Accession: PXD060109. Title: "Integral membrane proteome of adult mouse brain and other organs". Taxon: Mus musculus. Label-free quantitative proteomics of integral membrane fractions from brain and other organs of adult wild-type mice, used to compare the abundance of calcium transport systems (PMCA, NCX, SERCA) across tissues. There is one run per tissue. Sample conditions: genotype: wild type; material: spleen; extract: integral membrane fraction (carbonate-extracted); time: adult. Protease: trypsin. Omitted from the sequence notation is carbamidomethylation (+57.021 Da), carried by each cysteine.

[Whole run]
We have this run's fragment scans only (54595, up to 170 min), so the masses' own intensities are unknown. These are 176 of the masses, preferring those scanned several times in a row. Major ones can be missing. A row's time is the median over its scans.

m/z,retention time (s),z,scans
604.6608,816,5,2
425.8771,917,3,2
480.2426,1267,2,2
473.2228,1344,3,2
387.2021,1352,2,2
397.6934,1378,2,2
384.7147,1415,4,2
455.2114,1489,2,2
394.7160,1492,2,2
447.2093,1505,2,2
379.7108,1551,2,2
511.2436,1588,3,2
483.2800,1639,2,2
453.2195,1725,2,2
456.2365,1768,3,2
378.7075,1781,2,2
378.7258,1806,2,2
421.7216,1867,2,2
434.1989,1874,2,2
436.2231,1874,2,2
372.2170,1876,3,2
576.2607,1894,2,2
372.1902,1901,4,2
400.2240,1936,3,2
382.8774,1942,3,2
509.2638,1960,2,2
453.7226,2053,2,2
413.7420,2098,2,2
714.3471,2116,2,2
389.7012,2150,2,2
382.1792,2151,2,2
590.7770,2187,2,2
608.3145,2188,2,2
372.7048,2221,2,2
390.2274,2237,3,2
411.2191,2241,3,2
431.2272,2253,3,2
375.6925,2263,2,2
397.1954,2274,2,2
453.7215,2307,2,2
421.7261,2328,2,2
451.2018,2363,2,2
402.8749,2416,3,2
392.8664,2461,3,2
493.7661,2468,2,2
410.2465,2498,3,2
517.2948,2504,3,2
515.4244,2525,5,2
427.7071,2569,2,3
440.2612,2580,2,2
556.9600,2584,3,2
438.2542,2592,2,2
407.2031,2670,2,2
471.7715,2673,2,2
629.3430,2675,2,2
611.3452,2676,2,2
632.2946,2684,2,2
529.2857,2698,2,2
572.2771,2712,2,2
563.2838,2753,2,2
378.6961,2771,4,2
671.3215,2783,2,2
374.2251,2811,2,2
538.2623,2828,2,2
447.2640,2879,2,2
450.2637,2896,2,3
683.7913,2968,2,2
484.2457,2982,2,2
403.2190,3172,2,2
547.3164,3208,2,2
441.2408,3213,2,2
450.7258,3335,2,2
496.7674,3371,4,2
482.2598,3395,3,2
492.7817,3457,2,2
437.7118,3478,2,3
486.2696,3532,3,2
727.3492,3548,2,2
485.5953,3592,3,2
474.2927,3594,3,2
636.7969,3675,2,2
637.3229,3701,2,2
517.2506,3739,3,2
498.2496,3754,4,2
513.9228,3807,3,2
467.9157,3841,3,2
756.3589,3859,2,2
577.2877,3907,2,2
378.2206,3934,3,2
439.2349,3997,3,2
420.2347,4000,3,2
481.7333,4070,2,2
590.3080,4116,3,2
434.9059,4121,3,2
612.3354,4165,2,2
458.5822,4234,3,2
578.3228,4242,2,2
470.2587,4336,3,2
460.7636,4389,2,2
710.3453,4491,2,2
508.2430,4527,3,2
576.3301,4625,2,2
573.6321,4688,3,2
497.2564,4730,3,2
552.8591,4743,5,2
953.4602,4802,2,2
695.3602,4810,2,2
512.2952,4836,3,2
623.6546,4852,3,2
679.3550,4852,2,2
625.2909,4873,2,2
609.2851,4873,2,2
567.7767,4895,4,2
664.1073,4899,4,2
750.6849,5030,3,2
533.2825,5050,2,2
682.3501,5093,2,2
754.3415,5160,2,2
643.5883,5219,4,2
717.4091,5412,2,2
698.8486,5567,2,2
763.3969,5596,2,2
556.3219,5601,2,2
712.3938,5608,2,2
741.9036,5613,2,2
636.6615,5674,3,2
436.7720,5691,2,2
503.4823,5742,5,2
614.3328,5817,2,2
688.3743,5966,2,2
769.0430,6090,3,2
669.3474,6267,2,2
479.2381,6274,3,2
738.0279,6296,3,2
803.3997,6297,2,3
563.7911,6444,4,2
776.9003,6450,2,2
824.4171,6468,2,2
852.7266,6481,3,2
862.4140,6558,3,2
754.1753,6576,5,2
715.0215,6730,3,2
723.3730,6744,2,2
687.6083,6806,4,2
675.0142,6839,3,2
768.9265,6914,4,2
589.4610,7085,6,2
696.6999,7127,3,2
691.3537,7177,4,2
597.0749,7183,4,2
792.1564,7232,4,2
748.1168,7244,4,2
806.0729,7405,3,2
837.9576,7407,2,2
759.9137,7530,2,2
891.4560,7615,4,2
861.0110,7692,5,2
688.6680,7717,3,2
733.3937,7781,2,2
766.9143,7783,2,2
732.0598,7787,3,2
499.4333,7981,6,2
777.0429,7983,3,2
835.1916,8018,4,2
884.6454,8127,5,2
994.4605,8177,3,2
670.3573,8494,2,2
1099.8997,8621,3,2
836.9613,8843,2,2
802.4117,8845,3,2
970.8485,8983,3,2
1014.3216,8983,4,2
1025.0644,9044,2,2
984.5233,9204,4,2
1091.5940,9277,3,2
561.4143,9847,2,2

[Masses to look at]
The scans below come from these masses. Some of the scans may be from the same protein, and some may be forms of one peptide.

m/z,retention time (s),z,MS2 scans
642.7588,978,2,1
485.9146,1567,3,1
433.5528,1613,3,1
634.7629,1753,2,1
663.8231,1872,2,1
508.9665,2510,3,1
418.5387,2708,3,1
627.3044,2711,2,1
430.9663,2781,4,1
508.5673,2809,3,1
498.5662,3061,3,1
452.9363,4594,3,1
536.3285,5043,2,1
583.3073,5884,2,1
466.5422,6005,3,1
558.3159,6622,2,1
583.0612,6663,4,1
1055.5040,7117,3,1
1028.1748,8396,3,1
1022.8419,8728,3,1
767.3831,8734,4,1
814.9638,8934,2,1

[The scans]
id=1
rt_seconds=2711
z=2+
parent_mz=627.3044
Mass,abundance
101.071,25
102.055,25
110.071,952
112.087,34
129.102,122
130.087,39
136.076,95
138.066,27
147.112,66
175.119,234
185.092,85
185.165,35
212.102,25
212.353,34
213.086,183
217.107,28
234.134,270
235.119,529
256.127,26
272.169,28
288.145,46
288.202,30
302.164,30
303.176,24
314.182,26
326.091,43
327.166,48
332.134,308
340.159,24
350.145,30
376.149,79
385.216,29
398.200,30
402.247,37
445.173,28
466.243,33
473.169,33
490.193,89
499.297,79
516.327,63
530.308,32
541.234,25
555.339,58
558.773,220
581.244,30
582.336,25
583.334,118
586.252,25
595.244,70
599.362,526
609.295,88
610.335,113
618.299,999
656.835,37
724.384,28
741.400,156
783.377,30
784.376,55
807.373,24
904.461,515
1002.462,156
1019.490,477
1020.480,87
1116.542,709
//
ID: HPDYNPQNIR
Estimated confidence: high
Assignments:
imm(Q)	101.071
imm(H)	110.071
imm(R-NH3)	112.087
imm(Y)	136.076
y1	175.119
internal PD-CO	185.092
internal NP	212.102
internal PD	213.086
b2-H2O	217.107
b2	235.119
y2	288.202
y5^2+	314.182
b3-H2O	332.134
internal NPQ	340.159
b3	350.145
internal PDY	376.149
y3-NH3	385.216
y3	402.247
internal PDYN	490.193
y4	530.308
y9^2+	558.773
y5-NH3	610.335
precursor-H2O^2+	618.299
y6	741.400
y7	904.461
y8-NH3	1002.462
y8	1019.490
y9	1116.542

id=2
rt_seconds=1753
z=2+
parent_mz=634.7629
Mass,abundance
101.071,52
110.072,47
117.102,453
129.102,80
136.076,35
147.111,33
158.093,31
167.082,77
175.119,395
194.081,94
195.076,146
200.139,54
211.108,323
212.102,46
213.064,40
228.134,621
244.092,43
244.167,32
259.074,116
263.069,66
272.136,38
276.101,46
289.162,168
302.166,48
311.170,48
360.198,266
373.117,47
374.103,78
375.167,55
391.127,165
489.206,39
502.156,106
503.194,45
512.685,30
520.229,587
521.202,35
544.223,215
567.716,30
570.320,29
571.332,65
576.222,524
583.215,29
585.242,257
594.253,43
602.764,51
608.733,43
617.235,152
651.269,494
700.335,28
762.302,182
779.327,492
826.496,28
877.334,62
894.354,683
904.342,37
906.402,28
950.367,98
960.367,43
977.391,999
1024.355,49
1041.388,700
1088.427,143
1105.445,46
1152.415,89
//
ID: VQM(+15.99)DQMCANR
Estimated confidence: high
Assignments:
imm(Q)	101.071
y1-NH3	158.093
y1	175.119
a2	200.139
b2-NH3	211.108
b2	228.134
internal DQ	244.092
internal M(+15.99)D	263.069
y2-NH3	272.136
internal QM(+15.99)	276.101
y2	289.162
b3-CH4SO	311.170
y3	360.198
b3	375.167
internal QM(+15.99)D	391.127
y8-NH3^2+	512.685
y4	520.229
y8^2+	521.202
y9-H2O^2+	576.222
precursor-CH4SO^2+	602.764
y5	651.269
y6-NH3	762.302
y6	779.327
y7-NH3	877.334
y7	894.354
y8-CH4SO	977.391
y8-NH3	1024.355
y8	1041.388
y9-CH4SO	1105.445
y9-NH3	1152.415

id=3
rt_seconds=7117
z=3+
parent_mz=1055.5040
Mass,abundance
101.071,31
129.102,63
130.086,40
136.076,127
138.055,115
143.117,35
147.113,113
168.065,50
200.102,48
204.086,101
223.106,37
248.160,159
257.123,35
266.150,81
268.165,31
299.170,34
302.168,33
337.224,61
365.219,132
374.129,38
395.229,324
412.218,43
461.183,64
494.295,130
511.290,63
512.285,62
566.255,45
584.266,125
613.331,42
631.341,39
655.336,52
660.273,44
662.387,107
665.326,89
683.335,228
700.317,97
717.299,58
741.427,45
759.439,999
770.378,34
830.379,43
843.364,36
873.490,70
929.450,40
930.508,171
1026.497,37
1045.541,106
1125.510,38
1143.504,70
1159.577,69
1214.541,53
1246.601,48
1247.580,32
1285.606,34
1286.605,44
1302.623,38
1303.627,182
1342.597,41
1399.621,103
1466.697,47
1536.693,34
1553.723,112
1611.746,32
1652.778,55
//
ID: GDSGGPLVCSNVAQGIVSYGSNN(+0.98)GNPPAVFTK
Estimated confidence: high
Assignments:
imm(Q)	101.071
y1-H2O	129.102
y1-NH3	130.086
imm(Y)	136.076
y1	147.113
internal AQ	200.102
y2	248.160
internal AQG	257.123
internal PPA	266.150
internal GPL	268.165
internal VAQ	299.170
internal PPAV	365.219
b5	374.129
y3	395.229
internal VCSN	461.183
y4	494.295
internal PPAVF	512.285
b7-H2O	566.255
b7	584.266
internal PPAVFT	613.331
a8	655.336
y6	662.387
b8-H2O	665.326
b8	683.335
y7-H2O	741.427
y7	759.439
b9	843.364
y8	873.490
y9	930.508
y10	1045.541
b12-H2O	1125.510
b12	1143.504
y11	1159.577
b13	1214.541
y12	1246.601
y13-H2O	1285.606
y13-NH3	1286.605
y13	1303.627
b14	1342.597
b15	1399.621
y14	1466.697
y15-NH3	1536.693
y15	1553.723
y16	1652.778

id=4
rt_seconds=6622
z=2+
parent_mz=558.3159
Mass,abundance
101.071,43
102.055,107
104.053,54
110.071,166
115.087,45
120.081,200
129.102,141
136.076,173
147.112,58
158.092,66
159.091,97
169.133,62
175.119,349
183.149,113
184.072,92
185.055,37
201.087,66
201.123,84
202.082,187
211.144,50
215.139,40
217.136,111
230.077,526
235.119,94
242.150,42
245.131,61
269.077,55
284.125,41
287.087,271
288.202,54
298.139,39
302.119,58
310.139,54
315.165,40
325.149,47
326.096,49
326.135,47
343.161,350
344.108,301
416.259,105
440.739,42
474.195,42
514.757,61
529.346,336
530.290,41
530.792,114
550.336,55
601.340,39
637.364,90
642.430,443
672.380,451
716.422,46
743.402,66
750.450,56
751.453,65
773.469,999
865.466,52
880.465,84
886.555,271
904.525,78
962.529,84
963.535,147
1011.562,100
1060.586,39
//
ID: NDIMLLQLR
Estimated confidence: high
Assignments:
imm(Q)	101.071
imm(M)	104.053
y1-NH3	158.092
y1	175.119
a2	202.082
internal IM-CO	217.136
b2	230.077
internal LQ	242.150
internal IM	245.131
y2	288.202
a3	315.165
b3-H2O	325.149
b3-NH3	326.135
b3	343.161
y3	416.259
y4	529.346
y5	642.430
y6	773.469
y7	886.555
Likely also present: AANNGALPPDLSYIVR, 3+, precursor 557.63. Ions: y4 550.336, y5 637.364, y6 750.450, y8 962.529

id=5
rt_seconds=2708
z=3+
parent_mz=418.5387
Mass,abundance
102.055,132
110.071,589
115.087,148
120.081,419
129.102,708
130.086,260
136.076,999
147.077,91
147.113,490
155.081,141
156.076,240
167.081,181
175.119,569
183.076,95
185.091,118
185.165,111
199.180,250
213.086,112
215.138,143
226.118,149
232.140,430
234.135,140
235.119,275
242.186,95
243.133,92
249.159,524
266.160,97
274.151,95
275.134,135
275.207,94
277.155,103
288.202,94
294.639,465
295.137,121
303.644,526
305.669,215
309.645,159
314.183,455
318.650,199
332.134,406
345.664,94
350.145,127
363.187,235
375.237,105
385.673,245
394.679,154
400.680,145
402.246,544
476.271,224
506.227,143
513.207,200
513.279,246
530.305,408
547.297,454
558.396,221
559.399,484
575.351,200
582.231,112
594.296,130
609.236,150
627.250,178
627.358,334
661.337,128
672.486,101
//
Same neutral mass as scan 1, at another charge and at about the same time. Shared peaks include scan 1's b2, b3, y1, y2, y3, y4 and y5^2+.
ID: HPDYNPQNIR
Estimated confidence: high
Assignments:
imm(H)	110.071
imm(Y)	136.076
y1	175.119
b2	235.119
y2	288.202
y5-NH3^2+	305.669
y5^2+	314.183
b3-H2O	332.134
b3	350.145
y3	402.246
b4	513.207
y4-NH3	513.279
y4	530.305
b5-H2O	609.236
b5	627.250
y5	627.358

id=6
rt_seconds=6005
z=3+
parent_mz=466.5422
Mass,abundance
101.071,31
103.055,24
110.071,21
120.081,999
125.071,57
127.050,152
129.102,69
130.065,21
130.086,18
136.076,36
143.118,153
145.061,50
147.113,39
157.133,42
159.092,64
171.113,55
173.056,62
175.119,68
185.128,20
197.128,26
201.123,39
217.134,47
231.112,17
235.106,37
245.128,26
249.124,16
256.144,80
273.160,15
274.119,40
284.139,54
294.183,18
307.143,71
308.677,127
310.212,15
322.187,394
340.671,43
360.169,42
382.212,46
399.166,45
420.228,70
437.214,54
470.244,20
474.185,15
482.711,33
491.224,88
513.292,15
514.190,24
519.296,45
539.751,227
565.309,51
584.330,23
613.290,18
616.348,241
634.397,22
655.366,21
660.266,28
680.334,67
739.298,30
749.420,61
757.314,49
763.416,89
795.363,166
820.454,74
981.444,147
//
ID: GDFPWDDKDFR
Estimated confidence: high
Assignments:
imm(F)	120.081
a2	145.061
imm(W)	159.092
b2	173.056
y1	175.119
internal FP-CO	217.134
internal FP	245.128
internal PW-CO	256.144
internal PW	284.139
y2	322.187
y5^2+	340.671
y8^3+	360.169
b4-H2O	399.166
y3	437.214
internal DDKD	474.185
y7-NH3^2+	482.711
y7^2+	491.224
internal PWDD	514.190
y8^2+	539.751
y4	565.309
y9^2+	613.290
y5	680.334
internal PWDDKD	757.314
y6	795.363
y7	981.444
Likely also present: GIFPVLCK, 2+, precursor 467.26. Ions: y1 147.113, b2 171.113, y2 307.143, y3 420.228, y4 519.296, y5 616.348, y6 763.416

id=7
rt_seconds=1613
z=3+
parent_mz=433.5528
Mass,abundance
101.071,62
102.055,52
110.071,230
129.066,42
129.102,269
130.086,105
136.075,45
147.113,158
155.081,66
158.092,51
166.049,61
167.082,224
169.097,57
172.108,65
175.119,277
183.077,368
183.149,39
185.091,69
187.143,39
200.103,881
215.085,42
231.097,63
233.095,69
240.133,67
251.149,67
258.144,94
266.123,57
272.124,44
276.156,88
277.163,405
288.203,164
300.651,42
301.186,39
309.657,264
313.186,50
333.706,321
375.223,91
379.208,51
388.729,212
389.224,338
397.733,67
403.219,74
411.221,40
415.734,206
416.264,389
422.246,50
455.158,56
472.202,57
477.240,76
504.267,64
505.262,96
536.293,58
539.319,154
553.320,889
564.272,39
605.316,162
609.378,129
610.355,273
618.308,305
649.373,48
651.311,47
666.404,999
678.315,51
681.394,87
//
ID: APVPGAQNSSQSR
Estimated confidence: fairly high
Assignments:
imm(Q)	101.071
y1-NH3	158.092
b2	169.097
y1	175.119
y4	477.240
y5	564.272
y6	678.315
Likely also present: AQLHQLR, 2+, precursor 433.25. Ions: b2 200.103, y2 288.203, b3 313.186, y3 416.264, y4 553.320, y5 666.404

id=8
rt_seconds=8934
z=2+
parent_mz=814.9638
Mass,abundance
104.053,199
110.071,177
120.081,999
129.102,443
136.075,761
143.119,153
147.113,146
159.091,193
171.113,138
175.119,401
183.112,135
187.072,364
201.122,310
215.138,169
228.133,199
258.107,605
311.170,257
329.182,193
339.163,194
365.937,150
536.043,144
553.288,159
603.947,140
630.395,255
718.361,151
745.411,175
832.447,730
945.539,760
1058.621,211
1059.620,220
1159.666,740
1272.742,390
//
ID: EGAVLTLLSDIASALR
Estimated confidence: high
Assignments:
internal AV-CO	143.119
internal AV	171.113
y1	175.119
internal LS-H2O	183.112
b2	187.072
internal LS	201.122
internal LT	215.138
internal GAV	228.133
b3	258.107
b4-H2O	339.163
b6-H2O	553.288
y6	630.395
y7	745.411
y8	832.447
y9	945.539
y10	1058.621
y10 M+1	1059.620
y11	1159.666
y12	1272.742

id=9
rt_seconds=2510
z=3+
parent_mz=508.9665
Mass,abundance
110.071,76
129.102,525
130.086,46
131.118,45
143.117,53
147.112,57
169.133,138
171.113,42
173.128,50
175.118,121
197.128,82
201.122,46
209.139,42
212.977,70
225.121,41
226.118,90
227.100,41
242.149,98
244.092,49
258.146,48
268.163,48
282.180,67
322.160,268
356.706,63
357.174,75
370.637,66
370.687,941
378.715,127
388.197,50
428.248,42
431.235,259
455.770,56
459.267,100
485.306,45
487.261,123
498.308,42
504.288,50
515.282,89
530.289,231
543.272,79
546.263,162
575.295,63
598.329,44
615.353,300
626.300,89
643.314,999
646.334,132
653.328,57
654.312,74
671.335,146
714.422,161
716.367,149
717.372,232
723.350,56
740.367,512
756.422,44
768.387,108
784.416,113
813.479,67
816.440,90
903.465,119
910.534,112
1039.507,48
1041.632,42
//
ID: RSGSVKPVALPQASK
Estimated confidence: high
Assignments:
y1-H2O	129.102
y1-NH3	130.086
y1	147.112
b7^2+	356.706
b4	388.197
y9^2+	455.770
a5	459.267
b5	487.261
b10^2+	498.308
y5	530.289
b6-NH3	598.329
b6	615.353
y7	714.422
y8	813.479
y9	910.534

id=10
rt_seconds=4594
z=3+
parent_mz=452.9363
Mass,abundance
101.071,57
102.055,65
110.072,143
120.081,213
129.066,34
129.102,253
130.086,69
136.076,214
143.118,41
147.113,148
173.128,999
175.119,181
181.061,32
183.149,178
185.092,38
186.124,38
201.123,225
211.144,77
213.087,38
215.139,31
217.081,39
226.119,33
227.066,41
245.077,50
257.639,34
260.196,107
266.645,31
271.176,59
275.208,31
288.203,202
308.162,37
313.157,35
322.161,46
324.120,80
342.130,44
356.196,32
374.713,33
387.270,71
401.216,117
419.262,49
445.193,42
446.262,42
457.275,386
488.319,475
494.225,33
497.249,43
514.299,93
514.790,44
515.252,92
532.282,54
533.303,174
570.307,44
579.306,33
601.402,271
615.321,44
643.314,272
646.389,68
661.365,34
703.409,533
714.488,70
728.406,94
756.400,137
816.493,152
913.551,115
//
ID: ERTQQLITVLR
Estimated confidence: high
Assignments:
imm(Q)	101.071
a1	102.055
y1	175.119
y2-NH3	271.176
y2	288.203
b5-H2O^2+	313.157
b5^2+	322.161
y3	387.270
y4	488.319
b4-H2O	497.249
b4	515.252
y5	601.402
a5	615.321
b5	643.314
y6	714.488
a6	728.406
b6	756.400
Likely also present: SLEDPLGINSGKK, 3+, precursor 453.25. Ions: y1 147.113, b2 201.123, y2 275.208, y4 419.262, b4 445.193, y5 533.303, y6 646.389, y7 703.409, y8 816.493, y9 913.551

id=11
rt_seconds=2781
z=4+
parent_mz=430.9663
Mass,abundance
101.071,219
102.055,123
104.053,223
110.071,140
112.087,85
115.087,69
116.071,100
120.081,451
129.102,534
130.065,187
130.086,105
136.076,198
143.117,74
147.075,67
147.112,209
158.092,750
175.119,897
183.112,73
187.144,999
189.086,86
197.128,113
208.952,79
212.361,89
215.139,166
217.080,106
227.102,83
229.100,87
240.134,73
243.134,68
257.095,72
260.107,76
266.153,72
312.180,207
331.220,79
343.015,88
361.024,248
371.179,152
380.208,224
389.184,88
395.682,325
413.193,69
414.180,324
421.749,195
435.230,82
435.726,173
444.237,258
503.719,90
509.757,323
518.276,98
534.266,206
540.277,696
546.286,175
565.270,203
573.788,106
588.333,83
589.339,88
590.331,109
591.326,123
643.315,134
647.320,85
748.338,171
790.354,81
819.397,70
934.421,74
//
ID: VKESMQMQVEAERR
Estimated confidence: high
Assignments:
imm(Q)	101.071
imm(E)	102.055
imm(M)	104.053
imm(R-NH3)	112.087
y1-NH3	158.092
y1	175.119
y4^2+	266.153
y2	331.220
y6^2+	380.208
y7-H2O^2+	435.230
y7-NH3^2+	435.726
b4	444.237
y8^2+	509.757
y9-NH3^2+	565.270
y9^2+	573.788
y5-NH3	643.315

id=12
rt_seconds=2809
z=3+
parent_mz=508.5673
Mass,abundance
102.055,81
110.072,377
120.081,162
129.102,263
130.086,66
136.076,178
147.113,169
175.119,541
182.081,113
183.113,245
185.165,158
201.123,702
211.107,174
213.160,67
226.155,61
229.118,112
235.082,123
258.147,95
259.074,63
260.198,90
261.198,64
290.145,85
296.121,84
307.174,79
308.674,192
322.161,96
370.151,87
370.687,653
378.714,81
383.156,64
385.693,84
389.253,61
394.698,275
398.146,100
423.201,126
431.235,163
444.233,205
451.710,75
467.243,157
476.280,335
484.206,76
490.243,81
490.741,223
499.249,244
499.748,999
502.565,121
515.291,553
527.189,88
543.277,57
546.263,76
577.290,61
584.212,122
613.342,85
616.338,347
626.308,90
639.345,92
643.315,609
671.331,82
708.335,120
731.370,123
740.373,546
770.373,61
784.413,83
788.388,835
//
ID: none found

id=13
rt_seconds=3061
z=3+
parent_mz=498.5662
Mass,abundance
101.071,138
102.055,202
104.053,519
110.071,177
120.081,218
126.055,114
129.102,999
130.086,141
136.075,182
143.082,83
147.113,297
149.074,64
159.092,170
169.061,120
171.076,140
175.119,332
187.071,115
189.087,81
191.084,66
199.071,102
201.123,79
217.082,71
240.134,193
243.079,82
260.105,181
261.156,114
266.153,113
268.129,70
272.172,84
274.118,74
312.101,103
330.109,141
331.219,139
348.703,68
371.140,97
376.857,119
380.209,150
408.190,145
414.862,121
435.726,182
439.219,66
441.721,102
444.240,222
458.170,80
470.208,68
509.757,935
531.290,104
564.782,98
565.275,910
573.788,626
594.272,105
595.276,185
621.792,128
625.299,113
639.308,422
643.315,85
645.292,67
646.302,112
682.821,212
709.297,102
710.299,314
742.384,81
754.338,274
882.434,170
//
Against scan 11, this peptide measures about 227.16 Da lighter. Shared peaks include scan 11's y1, y2, y4^2+, y6^2+, y8^2+ and y9^2+. Moved by the same mass: that scan's b4 to 217.082 (b2 here).
ID: ESMQMQVEAERR
Estimated confidence: high
Assignments:
imm(Q)	101.071
a1	102.055
imm(M)	104.053
y1	175.119
a2	189.087
b2-H2O	199.071
b2	217.082
internal MQ	260.105
y4^2+	266.153
b3-H2O	330.109
y2	331.219
y6^2+	380.209
y7-NH3^2+	435.726
y7^2+	444.240
b4-H2O	458.170
y8^2+	509.757
y9-H2O^2+	564.782
y9-NH3^2+	565.275
y9^2+	573.788
y10^2+	639.308
y5-NH3	643.315
y11^2+	682.821
y6-NH3	742.384

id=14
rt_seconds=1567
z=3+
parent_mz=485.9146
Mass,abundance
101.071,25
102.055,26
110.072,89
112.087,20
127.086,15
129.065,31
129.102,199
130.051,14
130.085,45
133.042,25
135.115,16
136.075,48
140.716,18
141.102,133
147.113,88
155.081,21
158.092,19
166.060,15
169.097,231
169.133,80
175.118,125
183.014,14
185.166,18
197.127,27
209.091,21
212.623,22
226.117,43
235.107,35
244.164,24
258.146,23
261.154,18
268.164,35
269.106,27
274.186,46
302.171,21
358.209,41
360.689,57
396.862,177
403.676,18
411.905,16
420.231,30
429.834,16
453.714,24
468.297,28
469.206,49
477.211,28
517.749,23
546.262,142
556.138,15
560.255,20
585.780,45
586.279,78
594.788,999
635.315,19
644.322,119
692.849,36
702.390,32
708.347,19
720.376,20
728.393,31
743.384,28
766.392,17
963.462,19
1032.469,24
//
ID: APVPGAQN(+0.98)SSQSRR
Estimated confidence: fairly high
Other contenders: APVPGAQ(+0.98)NSSQSRR (very low)
Assignments (first sequence):
imm(Q)	101.071
imm(R-NH3)	112.087
internal PG-CO	127.086
internal GA	129.065
a2	141.102
internal PG	155.081
y1-NH3	158.092
b2	169.097
internal PV-CO	169.133
y1	175.118
internal PV	197.127
internal PGA	226.117
b3	268.164
y6^2+	360.689
y11^3+	396.862
internal PGAQN(+0.98)	469.206
y9^2+	517.749
y10^2+	546.262
y11-H2O^2+	585.780
y11-NH3^2+	586.279
y11^2+	594.788
y12-H2O^2+	635.315
y12^2+	644.322
y13^2+	692.849
y6	720.376
y8	963.462

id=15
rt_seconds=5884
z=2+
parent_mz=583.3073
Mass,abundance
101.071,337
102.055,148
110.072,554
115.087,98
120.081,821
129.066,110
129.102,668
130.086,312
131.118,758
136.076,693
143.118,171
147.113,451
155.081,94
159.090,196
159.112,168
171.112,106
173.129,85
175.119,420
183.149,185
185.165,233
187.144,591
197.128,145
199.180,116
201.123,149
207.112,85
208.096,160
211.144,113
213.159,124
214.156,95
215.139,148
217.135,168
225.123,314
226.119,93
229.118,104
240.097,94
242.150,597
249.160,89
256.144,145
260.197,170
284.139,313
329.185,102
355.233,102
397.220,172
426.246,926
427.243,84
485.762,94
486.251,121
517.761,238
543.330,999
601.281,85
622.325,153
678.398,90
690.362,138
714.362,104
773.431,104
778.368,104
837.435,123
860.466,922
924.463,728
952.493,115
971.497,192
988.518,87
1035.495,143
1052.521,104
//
ID: IQSFM(+15.99)PWIK
Estimated confidence: high
Assignments:
imm(Q)	101.071
imm(F)	120.081
y1-H2O	129.102
y1-NH3	130.086
y1	147.113
imm(W)	159.090
a2	214.156
b2-NH3	225.123
b2	242.150
y2	260.197
b3	329.185
internal PWI	397.220
y8-H2O^2+	517.761
y4	543.330
y5	690.362
y6-CH4SO	773.431
y6	837.435
y7-CH4SO	860.466
y7	924.463
y8-CH4SO	988.518
y8-NH3	1035.495
y8	1052.521

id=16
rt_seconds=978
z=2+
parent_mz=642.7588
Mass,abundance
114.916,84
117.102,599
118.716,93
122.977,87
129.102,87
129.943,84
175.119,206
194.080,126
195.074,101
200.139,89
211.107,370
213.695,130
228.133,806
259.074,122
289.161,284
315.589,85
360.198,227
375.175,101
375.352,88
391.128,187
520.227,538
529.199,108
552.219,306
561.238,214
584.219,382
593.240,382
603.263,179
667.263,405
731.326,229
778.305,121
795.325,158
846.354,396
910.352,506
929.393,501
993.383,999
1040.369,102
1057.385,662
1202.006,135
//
Relative to scan 2, this peptide measures about 15.99 Da heavier. Recurring here: scan 2's b2, b3, y1, y2, y3 and y4. Moved by the same mass, divided by the ion's charge: scan 2's y5 to 667.263, y6 to 795.325, y7 to 910.352, y8 to 1057.385, y8^2+ to 529.199.
ID: VQM(+15.99)DQM(+15.99)CANR
Estimated confidence: high
Assignments:
y1	175.119
a2	200.139
b2-NH3	211.107
b2	228.133
y2	289.161
y3	360.198
b3	375.175
internal QM(+15.99)D	391.128
y4	520.227
y8^2+	529.199
y9-H2O^2+	584.219
y5-CH4SO	603.263
y5	667.263
y6-CH4SO	731.326
y6-NH3	778.305
y6	795.325
y7-CH4SO	846.354
y7	910.352
y8-CH4SO	993.383
y8-NH3	1040.369
y8	1057.385

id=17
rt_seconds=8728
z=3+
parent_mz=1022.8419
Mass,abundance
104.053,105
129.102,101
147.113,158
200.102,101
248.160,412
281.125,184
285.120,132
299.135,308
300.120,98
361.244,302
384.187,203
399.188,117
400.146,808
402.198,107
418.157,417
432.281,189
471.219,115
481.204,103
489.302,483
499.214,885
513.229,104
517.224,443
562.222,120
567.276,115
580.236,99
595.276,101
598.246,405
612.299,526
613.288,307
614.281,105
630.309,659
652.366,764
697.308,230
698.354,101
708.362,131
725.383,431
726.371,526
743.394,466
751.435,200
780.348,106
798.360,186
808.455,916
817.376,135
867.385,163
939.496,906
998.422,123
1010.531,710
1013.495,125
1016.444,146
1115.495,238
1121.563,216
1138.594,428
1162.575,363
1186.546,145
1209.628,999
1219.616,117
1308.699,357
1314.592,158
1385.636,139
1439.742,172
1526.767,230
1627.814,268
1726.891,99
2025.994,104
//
ID: DSNTVLLPSNPSDVTSMVAQAMGVYGALTK
Estimated confidence: high
Assignments:
imm(M)	104.053
y1-H2O	129.102
y1	147.113
internal AQ	200.102
y2	248.160
internal PSN-H2O	281.125
internal PSN	299.135
internal PSD	300.120
y3	361.244
internal PSDV	399.188
b4-H2O	400.146
internal SNTV	402.198
b4	418.157
y4	432.281
y5	489.302
b5-H2O	499.214
b5	517.224
internal PSNPSD	598.246
b6-H2O	612.299
b6-NH3	613.288
b6	630.309
y6	652.366
b7-H2O	725.383
b7-NH3	726.371
b7	743.394
y7	751.435
y8	808.455
y9	939.496
y10	1010.531
y20^2+	1013.495
y23^2+	1162.575
y12	1209.628
y13	1308.699
y14	1439.742
y15	1526.767
y16	1627.814
y17	1726.891
y20	2025.994

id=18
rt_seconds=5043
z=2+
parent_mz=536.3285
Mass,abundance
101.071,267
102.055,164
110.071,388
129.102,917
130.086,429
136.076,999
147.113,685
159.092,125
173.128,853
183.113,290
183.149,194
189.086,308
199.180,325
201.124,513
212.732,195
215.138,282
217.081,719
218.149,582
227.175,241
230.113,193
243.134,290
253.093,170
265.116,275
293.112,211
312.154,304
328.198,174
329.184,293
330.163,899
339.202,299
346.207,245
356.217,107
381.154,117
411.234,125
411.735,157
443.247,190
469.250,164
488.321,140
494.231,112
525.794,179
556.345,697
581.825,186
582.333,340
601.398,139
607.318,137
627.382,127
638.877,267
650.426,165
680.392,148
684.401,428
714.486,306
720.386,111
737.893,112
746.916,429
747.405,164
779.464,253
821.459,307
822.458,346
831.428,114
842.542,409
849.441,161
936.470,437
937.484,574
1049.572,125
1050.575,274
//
Compared with scan 10, the neutral mass is about 285.14 Da lighter. The peaks in common include that scan's y4, y5 and y6. Shifted by that mass: that scan's b4 to 230.113 (b2 here).
ID: TQQLITVLR
Estimated confidence: fairly high
Assignments:
imm(Q)	101.071
b2	230.113
y4	488.321
y5	601.398
y6	714.486
y7	842.542

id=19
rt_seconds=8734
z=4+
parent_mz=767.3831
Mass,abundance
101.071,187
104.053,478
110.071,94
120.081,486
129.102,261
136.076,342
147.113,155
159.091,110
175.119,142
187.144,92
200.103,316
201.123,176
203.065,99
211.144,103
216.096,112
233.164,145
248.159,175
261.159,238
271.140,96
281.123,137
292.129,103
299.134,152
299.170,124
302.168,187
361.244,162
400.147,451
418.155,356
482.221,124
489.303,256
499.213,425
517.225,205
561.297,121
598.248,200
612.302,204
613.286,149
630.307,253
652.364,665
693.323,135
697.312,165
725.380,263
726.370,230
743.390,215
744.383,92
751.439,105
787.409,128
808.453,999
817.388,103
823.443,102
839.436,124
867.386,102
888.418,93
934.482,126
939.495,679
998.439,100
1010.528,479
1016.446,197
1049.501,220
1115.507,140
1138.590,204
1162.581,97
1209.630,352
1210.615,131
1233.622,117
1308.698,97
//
The same neutral mass as scan 17, at another charge and at about the same time. Shared peaks include scan 17's y5, y6, y7, y8, y9, y10, y12 and y13.
ID: DSNTVLLPSNPSDVTSMVAQAMGVYGALTK
Estimated confidence: high
Assignments:
imm(Q)	101.071
imm(M)	104.053
y1-H2O	129.102
imm(Y)	136.076
y1	147.113
internal AQ	200.103
internal TV	201.123
b2	203.065
internal LP	211.144
internal NT	216.096
y2	248.159
internal AQA	271.140
internal PSN-H2O	281.123
internal YGA	292.129
internal PSN	299.134
internal VAQ	299.170
y3	361.244
b4-H2O	400.147
b4	418.155
y5	489.303
b5-H2O	499.213
b5	517.225
internal PSNPSD	598.248
b6-H2O	612.302
b6-NH3	613.286
b6	630.307
y6	652.364
b7-H2O	725.380
b7-NH3	726.370
b7	743.390
y7	751.439
y8	808.453
y9	939.495
y10	1010.528
y12	1209.630
y13	1308.698

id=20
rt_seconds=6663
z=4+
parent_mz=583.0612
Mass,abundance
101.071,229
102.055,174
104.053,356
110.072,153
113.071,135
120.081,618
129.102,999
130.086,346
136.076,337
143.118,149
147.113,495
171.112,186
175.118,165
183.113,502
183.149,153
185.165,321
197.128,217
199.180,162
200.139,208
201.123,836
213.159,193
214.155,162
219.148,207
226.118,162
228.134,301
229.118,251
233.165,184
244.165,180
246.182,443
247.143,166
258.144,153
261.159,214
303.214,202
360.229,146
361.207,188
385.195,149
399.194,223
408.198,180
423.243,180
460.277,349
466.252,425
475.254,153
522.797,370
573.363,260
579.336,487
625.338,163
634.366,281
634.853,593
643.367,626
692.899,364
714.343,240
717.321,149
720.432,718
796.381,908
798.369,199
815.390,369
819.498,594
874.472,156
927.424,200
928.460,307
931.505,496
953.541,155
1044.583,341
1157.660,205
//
ID: EVLDKNDMVQLLGPRPFTEK
Estimated confidence: fairly high
Assignments:
imm(Q)	101.071
a1	102.055
imm(M)	104.053
imm(F)	120.081
y1-H2O	129.102
y1-NH3	130.086
internal LG-CO	143.118
y1	147.113
internal LG	171.112
internal VL-CO	185.165
internal VQ-CO	200.139
a2	201.123
internal VL	213.159
internal VQ	228.134
b2	229.118
y2-H2O	258.144
y8^2+	466.252
y9^2+	522.797
y10^2+	579.336
y11-H2O^2+	634.366
y11-NH3^2+	634.853
y11^2+	643.367
y12^2+	692.899
b7-H2O	796.381
y7	874.472
b8-H2O	927.424
y8	931.505
y9	1044.583
y10	1157.660

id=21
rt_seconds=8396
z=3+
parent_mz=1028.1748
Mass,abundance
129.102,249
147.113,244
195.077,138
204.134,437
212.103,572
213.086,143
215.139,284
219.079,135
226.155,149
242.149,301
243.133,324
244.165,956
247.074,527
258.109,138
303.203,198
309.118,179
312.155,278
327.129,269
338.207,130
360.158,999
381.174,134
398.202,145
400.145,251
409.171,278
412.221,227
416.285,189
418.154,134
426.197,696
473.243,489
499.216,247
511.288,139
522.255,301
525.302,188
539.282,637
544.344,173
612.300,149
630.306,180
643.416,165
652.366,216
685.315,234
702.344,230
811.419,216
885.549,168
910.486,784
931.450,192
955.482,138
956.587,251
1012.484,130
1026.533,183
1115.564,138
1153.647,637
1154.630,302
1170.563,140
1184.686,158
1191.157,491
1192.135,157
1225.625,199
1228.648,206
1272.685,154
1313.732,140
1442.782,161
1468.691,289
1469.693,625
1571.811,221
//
Against scan 17, the neutral mass is about 16.00 Da heavier. Shared peaks include scan 17's b4, b6, y1 and y6. Moved by the same mass, divided by the ion's charge: that scan's y9 to 955.482, y10 to 1026.533, y23^2+ to 1170.563.
ID: DSNTVLLPSNPSDVTSMVAQAM(+15.99)GVYGALTK
Estimated confidence: fairly high
Assignments:
y1-H2O	129.102
y1	147.113
b4-H2O	400.145
b4	418.154
b5-H2O	499.216
b6-H2O	612.300
b6	630.306
y6	652.366
y9	955.482
y20-H2O^2+	1012.484
y10	1026.533
y23^2+	1170.563
b12	1225.625
Likely also present: NPDVLYPSLNIGSFDLAIPEKIDDLVPK, 3+, precursor 1028.22. Ions: b2 212.103, y2 244.165, b3 327.129, b4 426.197, b5 539.282, b6 702.344, y10 1153.647

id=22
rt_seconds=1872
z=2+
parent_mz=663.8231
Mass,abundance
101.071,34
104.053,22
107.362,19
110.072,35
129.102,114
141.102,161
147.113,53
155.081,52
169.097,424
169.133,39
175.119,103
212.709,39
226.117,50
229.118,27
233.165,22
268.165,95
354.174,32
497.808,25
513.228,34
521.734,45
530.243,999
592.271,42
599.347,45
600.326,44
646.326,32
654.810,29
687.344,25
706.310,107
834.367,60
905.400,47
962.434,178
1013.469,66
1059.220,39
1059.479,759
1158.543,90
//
ID: APVPGAQNSSQS(+27.99)R
Estimated confidence: very low
Other contenders: APVPGAQNS(+27.99)SQSR (very low); APVPGAQNSS(+27.99)QSR (very low)
Assignments (first sequence):
imm(Q)	101.071
a2	141.102
internal PG	155.081
b2	169.097
y1	175.119
internal PGA	226.117
b3	268.165
internal PGAQ	354.174
y10-NH3^2+	521.734
y10^2+	530.243
y5	592.271
precursor-H2O^2+	654.810
y6	706.310
y7	834.367
y8	905.400
y9	962.434
y10	1059.479
y11	1158.543

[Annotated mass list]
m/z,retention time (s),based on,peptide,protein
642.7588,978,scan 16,VQM(+15.99)DQM(+15.99)CANR,Ctsg
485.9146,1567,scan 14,APVPGAQN(+0.98)SSQSRR (site uncertain),Stoml2
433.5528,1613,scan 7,APVPGAQNSSQSR,Stoml2
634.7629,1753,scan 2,VQM(+15.99)DQMCANR,Ctsg
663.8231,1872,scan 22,APVPGAQNSSQS(+27.99)R (site uncertain),Stoml2
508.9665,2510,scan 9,RSGSVKPVALPQASK,Ctsg
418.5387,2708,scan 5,HPDYNPQNIR,Ctsg
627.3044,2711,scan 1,HPDYNPQNIR,Ctsg
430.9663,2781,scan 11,VKESMQMQVEAERR,Stoml2
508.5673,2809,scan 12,unknown,-
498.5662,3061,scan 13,ESMQMQVEAERR,Stoml2
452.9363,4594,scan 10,ERTQQLITVLR,Ctsg
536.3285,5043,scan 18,TQQLITVLR,Ctsg
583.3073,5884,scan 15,IQSFM(+15.99)PWIK,Ctsg
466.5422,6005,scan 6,GDFPWDDKDFR,Afg3l2
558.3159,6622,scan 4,NDIMLLQLR,Ctsg
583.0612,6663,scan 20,EVLDKNDMVQLLGPRPFTEK,Afg3l2
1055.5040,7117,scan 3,GDSGGPLVCSNVAQGIVSYGSNN(+0.98)GNPPAVFTK,Ctsg
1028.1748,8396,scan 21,DSNTVLLPSNPSDVTSMVAQAM(+15.99)GVYGALTK,Stoml2
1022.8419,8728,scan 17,DSNTVLLPSNPSDVTSMVAQAMGVYGALTK,Stoml2
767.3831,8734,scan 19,DSNTVLLPSNPSDVTSMVAQAMGVYGALTK,Stoml2
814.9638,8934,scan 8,EGAVLTLLSDIASALR,Ikbkb

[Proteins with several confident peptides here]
- Scans 1, 2, 3, 4, 5, 9, 10, 15, 16 and 18: 8 peptides of Cathepsin G (Ctsg, P28293). These scans cover residues 83-93, 97-115, 120-134, 166-175 and 199-239 of its 261 residues.
- Scans 6 and 20: 2 peptides of Mitochondrial inner membrane m-AAA protease component AFG3L2 (Afg3l2, Q8JZQ2). These scans cover residues 133-143 and 733-752 of its 802 residues.
- Scans 7, 11, 13, 14, 17, 19, 21 and 22: 5 peptides of Stomatin-like protein 2, mitochondrial (Stoml2, Q99JB2). These scans cover residues 186-199 and 292-335 of its 353 residues.